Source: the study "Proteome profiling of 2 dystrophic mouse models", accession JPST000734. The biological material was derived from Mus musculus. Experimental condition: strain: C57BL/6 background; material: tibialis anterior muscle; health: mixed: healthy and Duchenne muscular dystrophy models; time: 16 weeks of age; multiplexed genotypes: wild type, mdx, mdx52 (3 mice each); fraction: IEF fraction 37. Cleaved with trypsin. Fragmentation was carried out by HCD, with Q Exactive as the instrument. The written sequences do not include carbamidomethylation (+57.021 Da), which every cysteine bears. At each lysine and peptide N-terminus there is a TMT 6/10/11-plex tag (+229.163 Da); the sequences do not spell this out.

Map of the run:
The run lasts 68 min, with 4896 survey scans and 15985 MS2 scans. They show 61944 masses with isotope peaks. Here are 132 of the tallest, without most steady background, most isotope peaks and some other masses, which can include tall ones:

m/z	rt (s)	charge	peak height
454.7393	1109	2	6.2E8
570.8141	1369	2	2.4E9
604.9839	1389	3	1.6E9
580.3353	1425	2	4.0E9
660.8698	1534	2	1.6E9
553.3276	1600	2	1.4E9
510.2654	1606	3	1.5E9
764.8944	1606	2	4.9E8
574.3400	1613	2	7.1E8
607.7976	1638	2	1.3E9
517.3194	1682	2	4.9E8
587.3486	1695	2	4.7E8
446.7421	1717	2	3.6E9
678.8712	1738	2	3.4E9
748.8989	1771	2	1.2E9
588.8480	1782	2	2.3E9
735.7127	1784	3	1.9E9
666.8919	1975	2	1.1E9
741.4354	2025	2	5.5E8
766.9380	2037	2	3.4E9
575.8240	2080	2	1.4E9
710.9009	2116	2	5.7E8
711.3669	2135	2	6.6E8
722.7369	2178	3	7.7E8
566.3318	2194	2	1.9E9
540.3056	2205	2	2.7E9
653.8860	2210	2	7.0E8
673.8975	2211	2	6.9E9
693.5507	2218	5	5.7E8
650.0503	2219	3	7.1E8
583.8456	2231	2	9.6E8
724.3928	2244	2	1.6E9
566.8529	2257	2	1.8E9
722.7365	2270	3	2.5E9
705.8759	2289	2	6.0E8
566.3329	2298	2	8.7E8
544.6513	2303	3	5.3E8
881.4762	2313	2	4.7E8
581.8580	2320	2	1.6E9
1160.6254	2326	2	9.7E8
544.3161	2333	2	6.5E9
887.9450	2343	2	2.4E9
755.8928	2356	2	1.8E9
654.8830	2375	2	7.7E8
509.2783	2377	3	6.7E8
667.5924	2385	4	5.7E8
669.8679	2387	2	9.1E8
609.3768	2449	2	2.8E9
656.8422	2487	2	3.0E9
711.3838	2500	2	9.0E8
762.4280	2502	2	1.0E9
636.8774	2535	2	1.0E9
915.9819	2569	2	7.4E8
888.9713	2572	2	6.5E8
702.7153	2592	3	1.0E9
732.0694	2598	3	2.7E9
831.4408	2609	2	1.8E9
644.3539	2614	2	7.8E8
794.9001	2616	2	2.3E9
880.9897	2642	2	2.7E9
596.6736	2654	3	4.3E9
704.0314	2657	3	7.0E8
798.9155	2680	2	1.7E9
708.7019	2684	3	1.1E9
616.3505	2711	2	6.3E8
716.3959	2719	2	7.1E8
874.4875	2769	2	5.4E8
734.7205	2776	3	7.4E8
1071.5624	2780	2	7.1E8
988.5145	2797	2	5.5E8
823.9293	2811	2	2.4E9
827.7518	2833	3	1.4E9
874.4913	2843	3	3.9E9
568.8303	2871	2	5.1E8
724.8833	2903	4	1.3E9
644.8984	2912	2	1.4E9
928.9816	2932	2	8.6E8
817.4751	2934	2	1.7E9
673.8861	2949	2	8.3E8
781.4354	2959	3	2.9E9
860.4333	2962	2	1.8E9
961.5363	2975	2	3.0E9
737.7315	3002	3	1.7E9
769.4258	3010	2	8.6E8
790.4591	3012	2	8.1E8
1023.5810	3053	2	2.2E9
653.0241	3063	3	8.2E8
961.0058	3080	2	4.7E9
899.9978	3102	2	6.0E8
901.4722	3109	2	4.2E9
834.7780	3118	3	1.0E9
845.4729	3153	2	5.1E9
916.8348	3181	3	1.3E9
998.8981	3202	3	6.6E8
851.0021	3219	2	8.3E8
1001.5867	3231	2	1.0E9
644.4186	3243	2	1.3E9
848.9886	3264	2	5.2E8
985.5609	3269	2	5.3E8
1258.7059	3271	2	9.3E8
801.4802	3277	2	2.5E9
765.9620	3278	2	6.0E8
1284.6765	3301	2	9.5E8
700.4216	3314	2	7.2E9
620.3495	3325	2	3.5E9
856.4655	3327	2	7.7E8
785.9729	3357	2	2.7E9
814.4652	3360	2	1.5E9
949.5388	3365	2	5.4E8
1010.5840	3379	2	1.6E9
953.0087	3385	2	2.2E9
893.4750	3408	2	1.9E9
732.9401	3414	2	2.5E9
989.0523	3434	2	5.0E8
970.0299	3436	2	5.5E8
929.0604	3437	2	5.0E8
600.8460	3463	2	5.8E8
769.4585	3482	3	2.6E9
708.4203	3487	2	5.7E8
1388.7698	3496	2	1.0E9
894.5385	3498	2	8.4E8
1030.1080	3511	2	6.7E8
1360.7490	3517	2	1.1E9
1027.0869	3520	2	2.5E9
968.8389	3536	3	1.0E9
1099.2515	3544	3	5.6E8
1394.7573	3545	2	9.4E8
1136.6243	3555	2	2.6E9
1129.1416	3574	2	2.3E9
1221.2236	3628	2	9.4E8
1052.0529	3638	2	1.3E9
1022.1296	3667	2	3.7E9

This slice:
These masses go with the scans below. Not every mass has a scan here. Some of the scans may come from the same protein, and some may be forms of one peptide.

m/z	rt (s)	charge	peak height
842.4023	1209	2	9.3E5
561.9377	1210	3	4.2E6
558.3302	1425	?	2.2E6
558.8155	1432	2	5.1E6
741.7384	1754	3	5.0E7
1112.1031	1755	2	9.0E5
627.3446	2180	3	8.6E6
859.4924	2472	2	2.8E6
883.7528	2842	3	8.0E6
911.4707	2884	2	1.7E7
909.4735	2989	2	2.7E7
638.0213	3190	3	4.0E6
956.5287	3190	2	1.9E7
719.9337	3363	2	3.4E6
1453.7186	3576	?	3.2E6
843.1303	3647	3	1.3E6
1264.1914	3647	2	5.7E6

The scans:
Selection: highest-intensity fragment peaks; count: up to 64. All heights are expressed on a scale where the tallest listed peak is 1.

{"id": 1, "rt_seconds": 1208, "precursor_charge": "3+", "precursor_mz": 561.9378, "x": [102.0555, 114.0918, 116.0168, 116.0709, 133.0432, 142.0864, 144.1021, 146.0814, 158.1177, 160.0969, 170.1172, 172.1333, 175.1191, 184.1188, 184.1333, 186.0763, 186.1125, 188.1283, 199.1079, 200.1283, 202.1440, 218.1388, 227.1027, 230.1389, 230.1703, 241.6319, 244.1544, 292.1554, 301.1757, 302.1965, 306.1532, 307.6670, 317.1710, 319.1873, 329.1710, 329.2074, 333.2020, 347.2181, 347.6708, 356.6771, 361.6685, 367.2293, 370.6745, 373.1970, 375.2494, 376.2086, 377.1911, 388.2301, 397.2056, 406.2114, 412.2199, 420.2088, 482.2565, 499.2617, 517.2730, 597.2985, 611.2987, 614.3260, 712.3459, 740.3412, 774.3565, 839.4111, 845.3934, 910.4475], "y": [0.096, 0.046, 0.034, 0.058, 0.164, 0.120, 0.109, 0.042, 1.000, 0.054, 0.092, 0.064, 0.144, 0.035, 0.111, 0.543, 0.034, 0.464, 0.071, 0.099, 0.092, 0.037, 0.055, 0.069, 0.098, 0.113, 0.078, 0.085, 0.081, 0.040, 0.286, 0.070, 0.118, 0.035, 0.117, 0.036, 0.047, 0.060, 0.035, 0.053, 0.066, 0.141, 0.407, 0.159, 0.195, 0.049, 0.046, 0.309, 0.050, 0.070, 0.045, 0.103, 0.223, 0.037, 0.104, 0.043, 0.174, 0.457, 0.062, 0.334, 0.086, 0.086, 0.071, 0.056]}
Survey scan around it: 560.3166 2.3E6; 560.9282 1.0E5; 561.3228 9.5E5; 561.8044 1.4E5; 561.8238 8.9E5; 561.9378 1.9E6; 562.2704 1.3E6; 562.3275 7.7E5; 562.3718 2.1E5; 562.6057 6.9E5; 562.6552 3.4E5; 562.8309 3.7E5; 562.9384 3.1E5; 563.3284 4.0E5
Interpreted peaks: y1 (175.1191), y4 (388.2301), y5 (517.2730), y6 (614.3260), y6(2+) (307.6670), y7 (774.3565), y8 (845.3934), b1 (367.2293), b1(2+) (184.1188), b2 (482.2565), b2(2+) (241.6319), b3 (611.2987), b3(2+) (306.1532), b4 (740.3412), b4(2+) (370.6745), b5 (839.4111), b5(2+) (420.2088), b6 (910.4475), y5-18 (499.2617), y6-17 (597.2985), b4-18(2+) (361.6685), a4 (712.3459), int. PE-28 (199.1079), int. PE (227.1027), Imm-E (102.0555), Imm-C(cam) (133.0432), cleaved tag (230.1703)
Proposed sequence: HDEEVACPEGGVR
Confidence: near certain
Not ruled out: n/a
Source protein: Lysyl oxidase homolog 2 (Loxl2, P58022)

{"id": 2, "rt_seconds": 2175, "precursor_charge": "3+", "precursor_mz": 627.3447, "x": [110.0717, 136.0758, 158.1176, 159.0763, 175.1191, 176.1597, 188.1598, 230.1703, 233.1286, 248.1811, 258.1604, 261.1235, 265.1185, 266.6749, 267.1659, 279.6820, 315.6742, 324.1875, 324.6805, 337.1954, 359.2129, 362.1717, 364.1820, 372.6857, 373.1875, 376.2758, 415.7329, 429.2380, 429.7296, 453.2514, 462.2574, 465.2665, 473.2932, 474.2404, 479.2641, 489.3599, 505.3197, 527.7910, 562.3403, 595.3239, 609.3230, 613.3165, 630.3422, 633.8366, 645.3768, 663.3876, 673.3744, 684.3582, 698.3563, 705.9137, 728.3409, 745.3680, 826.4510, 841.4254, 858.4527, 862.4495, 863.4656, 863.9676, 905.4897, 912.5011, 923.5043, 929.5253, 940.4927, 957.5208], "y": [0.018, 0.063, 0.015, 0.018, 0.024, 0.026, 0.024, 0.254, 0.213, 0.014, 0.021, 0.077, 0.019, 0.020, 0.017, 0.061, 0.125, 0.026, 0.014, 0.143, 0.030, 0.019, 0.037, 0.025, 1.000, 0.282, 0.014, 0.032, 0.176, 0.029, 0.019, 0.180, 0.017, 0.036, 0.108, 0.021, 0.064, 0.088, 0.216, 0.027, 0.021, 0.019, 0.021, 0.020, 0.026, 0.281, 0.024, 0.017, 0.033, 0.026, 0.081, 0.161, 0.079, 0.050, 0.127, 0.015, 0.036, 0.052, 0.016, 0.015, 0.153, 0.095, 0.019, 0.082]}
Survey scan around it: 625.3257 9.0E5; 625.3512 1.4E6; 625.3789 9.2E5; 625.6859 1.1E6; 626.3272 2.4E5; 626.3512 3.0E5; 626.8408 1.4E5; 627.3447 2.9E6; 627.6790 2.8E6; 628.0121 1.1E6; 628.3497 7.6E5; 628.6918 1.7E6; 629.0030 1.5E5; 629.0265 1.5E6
Interpreted peaks: y1 (376.2758), y2 (505.3197), y3 (562.3403), y4 (663.3876), y5 (826.4510), y6 (923.5043), y6(2+) (462.2574), b1 (359.2129), b2(2+) (258.1604), b3 (630.3422), b3(2+) (315.6742), b4 (745.3680), b4(2+) (373.1875), b5 (858.4527), b5(2+) (429.7296), b6 (957.5208), b6(2+) (479.2641), b7(2+) (527.7910), b8(2+) (609.3230), y4-18 (645.3768), y6-18 (905.4897), y6-18(2+) (453.2514), b3-17 (613.3165), b4-17 (728.3409), b4-18(2+) (364.1820), b5-17 (841.4254), b6-17 (940.4927), a6 (929.5253), int. TG (159.0763), int. PY-28 (233.1286), int. PY (261.1235), int. YT (265.1185), int. PYT (362.1717), Imm-Y (136.0758), cleaved tag (230.1703)
Proposed sequence: ERDDLVPYTGEK
Confidence: likely
Not ruled out: DREDLVPYTGEK [long shot]
Different peptides fit this precursor.
Source protein: Tropomodulin-4 (Tmod4, Q9JLH8), if the peptide is right

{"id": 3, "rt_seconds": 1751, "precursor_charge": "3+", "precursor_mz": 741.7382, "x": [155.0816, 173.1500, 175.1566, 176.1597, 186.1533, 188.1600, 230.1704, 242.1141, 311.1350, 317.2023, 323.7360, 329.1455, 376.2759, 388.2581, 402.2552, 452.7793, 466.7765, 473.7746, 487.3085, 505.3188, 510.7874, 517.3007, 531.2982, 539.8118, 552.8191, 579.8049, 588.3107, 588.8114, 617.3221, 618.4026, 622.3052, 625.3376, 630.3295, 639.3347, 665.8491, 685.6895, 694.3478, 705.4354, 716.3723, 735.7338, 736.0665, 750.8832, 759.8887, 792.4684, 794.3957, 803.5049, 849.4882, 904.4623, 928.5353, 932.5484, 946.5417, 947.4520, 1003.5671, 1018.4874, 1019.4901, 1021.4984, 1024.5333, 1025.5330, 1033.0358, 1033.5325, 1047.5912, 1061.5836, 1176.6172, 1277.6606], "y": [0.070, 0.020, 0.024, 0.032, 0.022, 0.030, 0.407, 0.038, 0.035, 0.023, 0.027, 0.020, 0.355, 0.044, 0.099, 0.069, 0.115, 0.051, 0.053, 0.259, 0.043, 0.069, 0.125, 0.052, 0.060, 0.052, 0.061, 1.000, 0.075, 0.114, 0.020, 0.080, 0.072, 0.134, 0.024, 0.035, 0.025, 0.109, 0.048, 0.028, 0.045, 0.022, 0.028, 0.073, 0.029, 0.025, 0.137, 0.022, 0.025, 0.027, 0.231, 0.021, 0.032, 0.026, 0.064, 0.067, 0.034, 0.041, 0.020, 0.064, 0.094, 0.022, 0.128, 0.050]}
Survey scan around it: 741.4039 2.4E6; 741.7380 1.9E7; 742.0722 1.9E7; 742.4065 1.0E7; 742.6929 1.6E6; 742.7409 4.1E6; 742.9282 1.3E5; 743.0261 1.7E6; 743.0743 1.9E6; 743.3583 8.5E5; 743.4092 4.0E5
Interpreted peaks: y1 (376.2759), y2 (505.3188), y3 (618.4026), y4 (705.4354), y5 (792.4684), y6 (849.4882), y7 (946.5417), y7(2+) (473.7746), y8 (1047.5912), b1 (317.2023), b3 (803.5049), b3(2+) (402.2552), b4 (932.5484), b4(2+) (466.7765), b5 (1061.5836), b5(2+) (531.2982), b6 (1176.6172), b6(2+) (588.8114), b7 (1277.6606), b7(2+) (639.3347), b9(2+) (716.3723), b10(2+) (759.8887), y2-18 (487.3085), y7-18 (928.5353), b6-18(2+) (579.8049), b7-18(2+) (630.3295), b10-18(2+) (750.8832), b11-18(2+) (794.3957), precursor-18(3+) (735.7338), precursor-17(3+) (736.0665), int. PG (155.0816), int. PGS (242.1141), int. PGSS (329.1455), cleaved tag (230.1704)
Proposed sequence: SKEEEDTPGSSLEK
Confidence: near certain
Not ruled out: n/a
Source protein: Supervillin (Svil, Q8K4L3)

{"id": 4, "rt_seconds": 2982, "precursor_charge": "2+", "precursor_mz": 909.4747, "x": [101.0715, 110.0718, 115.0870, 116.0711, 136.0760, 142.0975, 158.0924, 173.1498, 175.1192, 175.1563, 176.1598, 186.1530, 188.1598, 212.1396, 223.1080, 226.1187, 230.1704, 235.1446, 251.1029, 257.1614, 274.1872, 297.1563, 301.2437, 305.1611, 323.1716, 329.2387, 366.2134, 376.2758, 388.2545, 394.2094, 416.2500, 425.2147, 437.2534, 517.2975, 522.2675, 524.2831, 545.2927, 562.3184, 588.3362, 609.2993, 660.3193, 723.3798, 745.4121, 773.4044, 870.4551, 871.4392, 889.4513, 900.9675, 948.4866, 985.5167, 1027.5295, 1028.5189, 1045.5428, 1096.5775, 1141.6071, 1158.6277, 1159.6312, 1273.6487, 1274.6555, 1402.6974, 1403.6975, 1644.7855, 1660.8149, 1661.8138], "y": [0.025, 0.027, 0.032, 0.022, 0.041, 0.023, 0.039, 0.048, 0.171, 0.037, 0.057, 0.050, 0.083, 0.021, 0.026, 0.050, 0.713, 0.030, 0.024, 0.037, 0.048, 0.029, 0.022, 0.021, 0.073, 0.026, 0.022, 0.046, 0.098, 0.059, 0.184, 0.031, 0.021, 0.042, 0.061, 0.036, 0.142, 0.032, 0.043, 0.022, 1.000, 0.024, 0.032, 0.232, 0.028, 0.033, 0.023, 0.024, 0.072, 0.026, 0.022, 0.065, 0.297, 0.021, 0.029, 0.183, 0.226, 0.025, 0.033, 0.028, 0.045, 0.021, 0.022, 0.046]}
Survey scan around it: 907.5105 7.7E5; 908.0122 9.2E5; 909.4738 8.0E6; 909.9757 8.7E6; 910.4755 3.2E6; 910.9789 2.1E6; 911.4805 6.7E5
Interpreted peaks: y1 (175.1192), y2 (274.1872), y3 (437.2534), y4 (524.2831), y6 (723.3798), y8 (948.4866), y9 (1045.5428), y10 (1158.6277), y11 (1273.6487), y12 (1402.6974), b1 (416.2500), b2 (545.2927), b3 (660.3193), b4 (773.4044), b5 (870.4551), y1-17 (158.0924), y2-17 (257.1614), y9-18 (1027.5295), y9-17 (1028.5189), y10-17 (1141.6071), a1 (388.2545), a2 (517.2975), a4 (745.4121), precursor-17(2+) (900.9675), int. SY-28 (223.1080), int. PQ (226.1187), int. SY (251.1029), int. PQA (297.1563), int. PPQ (323.1716), int. PPQA (394.2094), int. PQAQ (425.2147), int. PPQAQ (522.2675), int. PPQAQS (609.2993), Imm-Q (101.0715), Imm-Y (136.0760), cleaved tag (230.1704), y10 iso1 (1159.6312), y11 iso1 (1274.6555), y12 iso1 (1403.6975)
Proposed sequence: WEDLPPQAQSYVR
Confidence: near certain
Not ruled out: n/a
Source protein: Adenylosuccinate synthetase isozyme 1 (Adss1, P28650)

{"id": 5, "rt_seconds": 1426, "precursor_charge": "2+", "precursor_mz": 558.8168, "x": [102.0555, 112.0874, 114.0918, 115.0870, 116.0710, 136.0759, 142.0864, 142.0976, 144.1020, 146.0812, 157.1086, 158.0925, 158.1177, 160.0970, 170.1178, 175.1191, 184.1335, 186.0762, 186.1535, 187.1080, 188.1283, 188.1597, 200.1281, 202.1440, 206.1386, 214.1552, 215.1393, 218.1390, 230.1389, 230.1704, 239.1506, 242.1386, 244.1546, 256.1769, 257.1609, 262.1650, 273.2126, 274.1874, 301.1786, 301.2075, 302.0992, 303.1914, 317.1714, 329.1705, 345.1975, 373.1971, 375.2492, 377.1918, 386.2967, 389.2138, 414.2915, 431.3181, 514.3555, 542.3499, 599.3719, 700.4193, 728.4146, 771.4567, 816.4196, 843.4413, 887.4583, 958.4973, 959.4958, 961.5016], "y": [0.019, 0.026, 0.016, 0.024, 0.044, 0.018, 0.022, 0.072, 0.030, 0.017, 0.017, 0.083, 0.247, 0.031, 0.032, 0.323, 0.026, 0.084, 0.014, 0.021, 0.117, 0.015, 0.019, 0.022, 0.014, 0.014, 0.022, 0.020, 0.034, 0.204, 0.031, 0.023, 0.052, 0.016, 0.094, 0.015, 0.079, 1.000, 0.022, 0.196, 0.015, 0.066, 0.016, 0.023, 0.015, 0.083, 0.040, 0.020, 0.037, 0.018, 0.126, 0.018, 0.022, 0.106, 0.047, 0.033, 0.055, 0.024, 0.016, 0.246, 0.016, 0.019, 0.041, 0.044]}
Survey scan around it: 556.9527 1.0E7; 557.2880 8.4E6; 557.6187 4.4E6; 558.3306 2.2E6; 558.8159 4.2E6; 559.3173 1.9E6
Interpreted peaks: y1 (175.1191), y2 (274.1874), y3 (389.2138), y7 (816.4196), b1 (301.2075), b2 (414.2915), b3 (542.3499), b4 (599.3719), b5 (728.4146), b6 (843.4413), y1-18 (157.1086), y1-17 (158.0925), y2-18 (256.1769), y2-17 (257.1609), a1 (273.2126), a2 (386.2967), a3 (514.3555), a5 (700.4193), int. GED (302.0992), Imm-E (102.0555), Imm-R-17 (112.0874), cleaved tag (230.1704)
Proposed sequence: ALQGEDVR
Confidence: near certain
Not ruled out: n/a
Source protein: cGMP-dependent protein kinase 1 (Prkg1, P0C605)

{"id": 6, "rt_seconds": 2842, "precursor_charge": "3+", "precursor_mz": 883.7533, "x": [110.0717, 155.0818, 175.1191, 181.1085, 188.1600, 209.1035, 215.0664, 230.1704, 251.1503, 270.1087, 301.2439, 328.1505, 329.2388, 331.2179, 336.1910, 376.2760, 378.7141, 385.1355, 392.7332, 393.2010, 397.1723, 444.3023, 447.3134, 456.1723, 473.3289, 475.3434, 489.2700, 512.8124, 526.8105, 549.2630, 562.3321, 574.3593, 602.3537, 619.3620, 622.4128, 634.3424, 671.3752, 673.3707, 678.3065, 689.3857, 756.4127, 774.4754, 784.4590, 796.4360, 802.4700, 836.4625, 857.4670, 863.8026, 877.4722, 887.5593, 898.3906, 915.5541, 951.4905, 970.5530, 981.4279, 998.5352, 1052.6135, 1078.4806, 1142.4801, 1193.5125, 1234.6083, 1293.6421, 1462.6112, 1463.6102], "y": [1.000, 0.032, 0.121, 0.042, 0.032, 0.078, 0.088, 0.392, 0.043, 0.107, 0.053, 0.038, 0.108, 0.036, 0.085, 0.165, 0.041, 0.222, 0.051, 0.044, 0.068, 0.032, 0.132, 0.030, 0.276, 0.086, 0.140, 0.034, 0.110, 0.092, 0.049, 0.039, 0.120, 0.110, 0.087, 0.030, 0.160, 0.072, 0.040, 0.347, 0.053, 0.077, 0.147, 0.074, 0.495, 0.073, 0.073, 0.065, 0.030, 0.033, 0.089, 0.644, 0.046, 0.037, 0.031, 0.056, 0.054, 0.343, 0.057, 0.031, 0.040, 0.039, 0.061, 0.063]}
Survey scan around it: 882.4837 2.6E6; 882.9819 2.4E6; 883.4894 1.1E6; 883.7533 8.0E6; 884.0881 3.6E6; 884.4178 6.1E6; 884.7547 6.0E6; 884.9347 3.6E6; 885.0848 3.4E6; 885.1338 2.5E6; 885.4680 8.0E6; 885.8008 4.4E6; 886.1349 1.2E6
Interpreted peaks: y1 (175.1191), y5 (549.2630), y6 (678.3065), y8 (898.3906), y10 (1142.4801), b1 (329.2388), b2 (489.2700), b3 (602.3537), b4 (689.3857), b5 (802.4700), b6 (915.5541), b7 (1052.6135), b7(2+) (526.8105), b8(2+) (562.3321), y9-64 (981.4279), y10-64 (1078.4806), y11-64 (1193.5125), y14-64 (1462.6112), b4-18 (671.3752), b5-18 (784.4590), a1 (301.2439), a3 (574.3593), a5 (774.4754), a6 (887.5593), int. PG (155.0818), int. HA-28 (181.1085), int. HA (209.1035), int. LH (251.1503), int. PGD (270.1087), int. PGDD (385.1355), Imm-H (110.0717), cleaved tag (230.1704), y14-64 iso1 (1463.6102)
Proposed sequence: VCISILHAPGDDPM(+15.99)GYESSAER
Confidence: near certain
Not ruled out: n/a
Source protein: Ubiquitin-conjugating enzyme E2 G2 (Ube2g2, P60605)

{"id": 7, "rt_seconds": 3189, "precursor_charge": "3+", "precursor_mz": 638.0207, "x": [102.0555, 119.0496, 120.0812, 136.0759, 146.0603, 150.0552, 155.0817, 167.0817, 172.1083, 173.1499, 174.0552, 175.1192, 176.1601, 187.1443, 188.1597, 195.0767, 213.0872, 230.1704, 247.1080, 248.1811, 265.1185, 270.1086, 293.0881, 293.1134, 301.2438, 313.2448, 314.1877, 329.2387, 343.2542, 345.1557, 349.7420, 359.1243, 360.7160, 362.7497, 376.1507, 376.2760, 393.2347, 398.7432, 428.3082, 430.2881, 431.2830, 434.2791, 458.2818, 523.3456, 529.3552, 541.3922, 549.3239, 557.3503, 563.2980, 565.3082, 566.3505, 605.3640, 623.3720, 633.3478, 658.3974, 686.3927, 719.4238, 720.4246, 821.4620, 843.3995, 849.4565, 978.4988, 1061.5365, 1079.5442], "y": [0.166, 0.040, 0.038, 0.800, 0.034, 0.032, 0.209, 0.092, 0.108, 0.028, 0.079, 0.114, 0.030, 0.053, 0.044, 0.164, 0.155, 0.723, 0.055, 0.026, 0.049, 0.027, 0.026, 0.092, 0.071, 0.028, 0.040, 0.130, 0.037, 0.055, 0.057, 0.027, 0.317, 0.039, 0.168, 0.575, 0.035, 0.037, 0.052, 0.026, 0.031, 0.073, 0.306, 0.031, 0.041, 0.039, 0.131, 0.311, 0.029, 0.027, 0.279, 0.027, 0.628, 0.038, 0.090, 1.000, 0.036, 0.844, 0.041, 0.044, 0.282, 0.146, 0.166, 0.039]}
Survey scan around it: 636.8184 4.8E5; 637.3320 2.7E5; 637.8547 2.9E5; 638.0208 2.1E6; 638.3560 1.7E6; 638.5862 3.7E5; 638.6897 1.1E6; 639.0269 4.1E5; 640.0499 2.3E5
Interpreted peaks: y1 (376.2760), y2 (566.3505), y3 (623.3720), y4 (720.4246), y4(2+) (360.7160), b1 (329.2387), b2 (458.2818), b3 (557.3503), b4 (686.3927), b5 (849.4565), b6 (978.4988), b7 (1079.5442), y2-17 (549.3239), y3-18 (605.3640), b7-18 (1061.5365), a1 (301.2438), a2 (430.2881), a3 (529.3552), a4 (658.3974), a5 (821.4620), int. PG (155.0817), int. EY-28 (265.1185), int. EY (293.1134), int. PGW(+3.99) (345.1557), Imm-E (102.0555), Imm-Y (136.0759), cleaved tag (230.1704)
Proposed sequence: VEVEYETLPGW(+3.99)K
Confidence: very likely
Not ruled out: n/a
Source protein: Adenylosuccinate synthetase isozyme 1 (Adss1, P28650)

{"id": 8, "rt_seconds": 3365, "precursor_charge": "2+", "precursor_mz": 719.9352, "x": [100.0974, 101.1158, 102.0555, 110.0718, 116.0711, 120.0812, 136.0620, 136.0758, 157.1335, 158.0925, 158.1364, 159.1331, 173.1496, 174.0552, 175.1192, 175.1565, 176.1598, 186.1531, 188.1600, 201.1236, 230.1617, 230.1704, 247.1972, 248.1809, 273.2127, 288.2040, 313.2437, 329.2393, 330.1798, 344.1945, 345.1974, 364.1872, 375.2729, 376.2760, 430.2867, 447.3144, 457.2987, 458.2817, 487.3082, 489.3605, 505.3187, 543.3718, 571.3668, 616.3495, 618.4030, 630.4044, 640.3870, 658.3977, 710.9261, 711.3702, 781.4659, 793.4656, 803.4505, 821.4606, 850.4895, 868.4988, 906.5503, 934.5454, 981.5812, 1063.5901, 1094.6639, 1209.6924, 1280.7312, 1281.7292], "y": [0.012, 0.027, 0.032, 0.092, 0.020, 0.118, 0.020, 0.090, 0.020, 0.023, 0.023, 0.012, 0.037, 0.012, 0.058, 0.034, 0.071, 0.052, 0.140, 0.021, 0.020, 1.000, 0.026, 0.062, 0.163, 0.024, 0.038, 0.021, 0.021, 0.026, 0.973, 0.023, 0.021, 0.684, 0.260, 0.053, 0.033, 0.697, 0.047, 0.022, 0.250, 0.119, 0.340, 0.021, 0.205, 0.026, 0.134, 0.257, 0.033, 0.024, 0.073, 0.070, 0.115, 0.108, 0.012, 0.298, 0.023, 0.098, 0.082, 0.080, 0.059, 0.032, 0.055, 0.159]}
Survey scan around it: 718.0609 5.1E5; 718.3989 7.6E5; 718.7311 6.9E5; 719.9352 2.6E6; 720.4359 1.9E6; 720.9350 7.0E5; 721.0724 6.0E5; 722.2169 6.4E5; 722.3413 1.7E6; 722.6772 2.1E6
Interpreted peaks: y1 (376.2760), y2 (505.3187), y3 (618.4030), y4 (781.4659), y5 (868.4988), y6 (981.5812), y7 (1094.6639), b1 (345.1974), b2 (458.2817), b3 (571.3668), b4 (658.3977), b5 (821.4606), b6 (934.5454), b7 (1063.5901), y2-18 (487.3082), y5-18 (850.4895), b4-18 (640.3870), b5-18 (803.4505), a2 (430.2867), a3 (543.3718), a4 (630.4044), a5 (793.4656), a6 (906.5503), precursor-18(2+) (710.9261), int. IS (201.1236), int. ISY (364.1872), Imm-E (102.0555), Imm-Y (136.0758), cleaved tag (230.1704)
Proposed sequence: DLISYLEK
Confidence: very likely
Not ruled out: DILSYLEK [long shot]
Mass alone cannot separate the I and L versions.
Source protein: Rho GTPase-activating protein 45 (Arhgap45, Q3TBD2) (or a close relative)

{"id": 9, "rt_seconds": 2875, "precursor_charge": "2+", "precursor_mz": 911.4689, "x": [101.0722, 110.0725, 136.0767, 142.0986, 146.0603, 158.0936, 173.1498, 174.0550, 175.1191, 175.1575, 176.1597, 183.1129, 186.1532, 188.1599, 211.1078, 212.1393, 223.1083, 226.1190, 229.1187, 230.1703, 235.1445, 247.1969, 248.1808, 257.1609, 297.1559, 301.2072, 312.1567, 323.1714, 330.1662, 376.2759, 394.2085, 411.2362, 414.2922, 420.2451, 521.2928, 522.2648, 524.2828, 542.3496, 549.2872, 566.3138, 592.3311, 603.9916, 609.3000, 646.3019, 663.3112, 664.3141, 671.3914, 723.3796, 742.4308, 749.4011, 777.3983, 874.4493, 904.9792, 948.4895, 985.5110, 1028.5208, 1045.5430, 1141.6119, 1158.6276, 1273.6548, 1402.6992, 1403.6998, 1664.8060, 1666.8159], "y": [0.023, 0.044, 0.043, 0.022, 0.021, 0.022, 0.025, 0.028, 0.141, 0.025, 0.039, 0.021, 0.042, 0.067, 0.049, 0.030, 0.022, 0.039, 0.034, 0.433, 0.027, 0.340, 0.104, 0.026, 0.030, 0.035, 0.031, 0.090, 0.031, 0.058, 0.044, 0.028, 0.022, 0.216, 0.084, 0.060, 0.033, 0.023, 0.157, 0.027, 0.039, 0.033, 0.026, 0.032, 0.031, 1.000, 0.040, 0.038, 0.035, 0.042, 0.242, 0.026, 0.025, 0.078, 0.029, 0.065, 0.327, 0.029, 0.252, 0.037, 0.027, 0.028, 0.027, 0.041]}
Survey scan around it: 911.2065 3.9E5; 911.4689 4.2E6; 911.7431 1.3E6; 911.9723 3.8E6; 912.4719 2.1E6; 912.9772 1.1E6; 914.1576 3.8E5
Against scan 4, the neutral mass is about 3.99 Da heavier. Recurring here: scan 4's y1, y4, y6, y8, y9, y10, y11 and y12. Shifted by that mass: scan 4's b1 to 420.2451, b2 to 549.2872, b3 to 664.3141, b4 to 777.3983, b5 to 874.4493.
Interpreted peaks: y1 (175.1191), y4 (524.2828), y6 (723.3796), y8 (948.4895), y9 (1045.5430), y10 (1158.6276), y11 (1273.6548), y12 (1402.6992), b1 (420.2451), b2 (549.2872), b3 (664.3141), b4 (777.3983), b5 (874.4493), y1-17 (158.0936), y2-17 (257.1609), y9-17 (1028.5208), b3-18 (646.3019), a2 (521.2928), a4 (749.4011), int. PQ (226.1190), int. DL (229.1187), int. PQA (297.1559), int. PPQ (323.1714), int. PPQA (394.2085), int. PPQAQ (522.2648), int. PPQAQS (609.3000), Imm-Q (101.0722), Imm-Y (136.0767), cleaved tag (230.1703), y12 iso1 (1403.6998)
Proposed sequence: W(+3.99)EDLPPQAQSYVR
Confidence: very likely
Not ruled out: n/a
Source protein: Adenylosuccinate synthetase isozyme 1 (Adss1, P28650)

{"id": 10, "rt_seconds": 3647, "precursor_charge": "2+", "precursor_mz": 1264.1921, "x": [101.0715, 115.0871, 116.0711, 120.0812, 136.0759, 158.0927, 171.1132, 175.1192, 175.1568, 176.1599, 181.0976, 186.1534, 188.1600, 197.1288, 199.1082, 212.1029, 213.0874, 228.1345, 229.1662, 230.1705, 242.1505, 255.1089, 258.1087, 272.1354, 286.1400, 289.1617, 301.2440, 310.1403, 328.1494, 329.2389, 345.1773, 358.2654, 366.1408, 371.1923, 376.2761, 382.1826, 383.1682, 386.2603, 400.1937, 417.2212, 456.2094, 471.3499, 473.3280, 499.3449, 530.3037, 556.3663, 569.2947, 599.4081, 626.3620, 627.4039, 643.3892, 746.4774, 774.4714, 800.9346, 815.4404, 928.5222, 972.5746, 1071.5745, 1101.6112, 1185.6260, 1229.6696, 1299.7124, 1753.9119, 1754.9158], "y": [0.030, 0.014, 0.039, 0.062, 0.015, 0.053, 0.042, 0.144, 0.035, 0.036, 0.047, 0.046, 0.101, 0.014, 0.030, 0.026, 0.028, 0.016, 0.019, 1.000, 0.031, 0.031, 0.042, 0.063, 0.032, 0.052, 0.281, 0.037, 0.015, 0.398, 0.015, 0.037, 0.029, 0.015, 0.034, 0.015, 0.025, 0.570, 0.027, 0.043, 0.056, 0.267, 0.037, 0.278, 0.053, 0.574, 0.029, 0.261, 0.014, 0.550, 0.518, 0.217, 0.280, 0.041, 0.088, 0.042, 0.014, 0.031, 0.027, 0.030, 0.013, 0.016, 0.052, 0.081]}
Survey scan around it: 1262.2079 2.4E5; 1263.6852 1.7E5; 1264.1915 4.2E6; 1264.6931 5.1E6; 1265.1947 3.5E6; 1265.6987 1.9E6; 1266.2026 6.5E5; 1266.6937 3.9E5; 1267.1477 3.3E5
Interpreted peaks: y1 (175.1192), y2 (289.1617), y3 (417.2212), y4 (530.3037), y5 (643.3892), y7 (815.4404), y8 (928.5222), y9 (1071.5745), y10 (1185.6260), y15 (1753.9119), b1 (329.2389), b2 (386.2603), b3 (499.3449), b4 (556.3663), b5 (627.4039), b6 (774.4714), b8 (972.5746), b9 (1101.6112), b10 (1229.6696), y1-17 (158.0927), y2-17 (272.1354), y3-17 (400.1937), y5-17 (626.3620), a1 (301.2440), a2 (358.2654), a3 (471.3499), a5 (599.4081), a6 (746.4774), int. GI (171.1132), int. PT-18 (181.0976), int. PT (199.1082), int. IN (228.1345), int. QI (242.1505), int. EQ (258.1087), int. IGD (286.1400), int. PTE-18 (310.1403), int. PTE (328.1494), int. EQI (371.1923), int. PTEQ (456.2094), int. PTEQI (569.2947), Imm-Q (101.0715), Imm-F (120.0812), cleaved tag (230.1705), y15 iso1 (1754.9158)
Proposed sequence: VGIGAFPTEQINE(+14.02)IGDLLQNR
Confidence: very likely
Not ruled out: n/a
Source protein: Adenylosuccinate synthetase isozyme 1 (Adss1, P28650)

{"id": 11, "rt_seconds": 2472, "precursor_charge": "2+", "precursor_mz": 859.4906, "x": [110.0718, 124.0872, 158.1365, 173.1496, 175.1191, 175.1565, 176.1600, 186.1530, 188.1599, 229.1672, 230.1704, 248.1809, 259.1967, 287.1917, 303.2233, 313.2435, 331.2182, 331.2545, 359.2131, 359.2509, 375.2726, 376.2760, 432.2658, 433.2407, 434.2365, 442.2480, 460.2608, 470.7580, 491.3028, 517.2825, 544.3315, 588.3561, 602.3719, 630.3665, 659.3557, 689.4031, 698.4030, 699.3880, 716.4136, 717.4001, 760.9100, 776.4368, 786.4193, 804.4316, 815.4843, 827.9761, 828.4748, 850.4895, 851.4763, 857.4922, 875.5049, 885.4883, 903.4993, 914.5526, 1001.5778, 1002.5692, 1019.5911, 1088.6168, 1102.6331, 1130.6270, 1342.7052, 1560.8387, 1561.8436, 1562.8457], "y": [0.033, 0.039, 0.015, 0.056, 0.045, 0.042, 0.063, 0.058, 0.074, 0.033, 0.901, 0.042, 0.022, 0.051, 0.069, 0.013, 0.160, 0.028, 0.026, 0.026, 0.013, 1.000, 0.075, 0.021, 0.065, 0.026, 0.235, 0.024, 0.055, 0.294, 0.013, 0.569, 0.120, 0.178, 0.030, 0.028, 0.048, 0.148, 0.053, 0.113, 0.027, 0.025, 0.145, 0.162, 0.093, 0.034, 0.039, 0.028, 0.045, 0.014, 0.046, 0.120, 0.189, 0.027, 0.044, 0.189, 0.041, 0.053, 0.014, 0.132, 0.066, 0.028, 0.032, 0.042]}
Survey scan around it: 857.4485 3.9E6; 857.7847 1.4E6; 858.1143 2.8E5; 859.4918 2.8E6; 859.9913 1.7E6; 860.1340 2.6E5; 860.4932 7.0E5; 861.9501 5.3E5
Interpreted peaks: y1 (376.2760), y2 (491.3028), y3 (588.3561), y4 (716.4136), y5 (815.4843), y6 (914.5526), y7 (1001.5778), y8 (1088.6168), b1 (331.2182), b2 (460.2608), b3 (517.2825), b4 (630.3665), b5 (717.4001), b6 (804.4316), b7 (903.4993), b8 (1002.5692), b9 (1130.6270), b11 (1342.7052), y1-17 (359.2509), y4-18 (698.4030), b2-18 (442.2480), b5-18 (699.3880), b6-18 (786.4193), b7-18 (885.4883), a1 (303.2233), a2 (432.2658), a4 (602.3719), a5 (689.4031), a6 (776.4368), a7 (875.5049), a9 (1102.6331), precursor-18(2+) (850.4895), cleaved tag (230.1704)
Proposed sequence: TEGISSVVQPDK
Confidence: near certain
Not ruled out: n/a
Source protein: Tropomodulin-4 (Tmod4, Q9JLH8)

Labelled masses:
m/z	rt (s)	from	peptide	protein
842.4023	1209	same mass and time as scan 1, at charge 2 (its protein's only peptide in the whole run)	HDEEVACPEGGVR	Loxl2 (rests on one peptide)
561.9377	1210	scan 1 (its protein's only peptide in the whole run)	HDEEVACPEGGVR	Loxl2 (rests on one peptide)
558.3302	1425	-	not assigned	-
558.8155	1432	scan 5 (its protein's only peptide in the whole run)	ALQGEDVR	Prkg1 (rests on one peptide)
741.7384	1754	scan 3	SKEEEDTPGSSLEK	Svil
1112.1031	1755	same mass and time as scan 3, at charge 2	SKEEEDTPGSSLEK	Svil
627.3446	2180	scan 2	ERDDLVPYTGEK (uncertain)	Tmod4, if the peptide is right
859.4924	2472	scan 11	TEGISSVVQPDK	Tmod4
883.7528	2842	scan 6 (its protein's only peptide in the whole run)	VCISILHAPGDDPM(+15.99)GYESSAER	Ube2g2 (rests on one peptide)
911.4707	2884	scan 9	W(+3.99)EDLPPQAQSYVR	Adss1
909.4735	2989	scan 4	WEDLPPQAQSYVR	Adss1
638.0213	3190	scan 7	VEVEYETLPGW(+3.99)K	Adss1
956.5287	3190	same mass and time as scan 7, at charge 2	VEVEYETLPGW(+3.99)K	Adss1
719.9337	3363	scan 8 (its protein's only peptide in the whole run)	DLISYLEK	Arhgap45 (or a close relative) (rests on one peptide)
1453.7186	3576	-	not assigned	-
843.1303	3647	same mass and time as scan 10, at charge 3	VGIGAFPTEQINE(+14.02)IGDLLQNR	Adss1
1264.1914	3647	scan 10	VGIGAFPTEQINE(+14.02)IGDLLQNR	Adss1

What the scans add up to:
- Scans 4, 7, 9 and 10: 3 peptides of Adenylosuccinate synthetase isozyme 1 (Adss1, P28650). These scans cover residues 305-325, 399-410 and 419-431 of its 457 residues.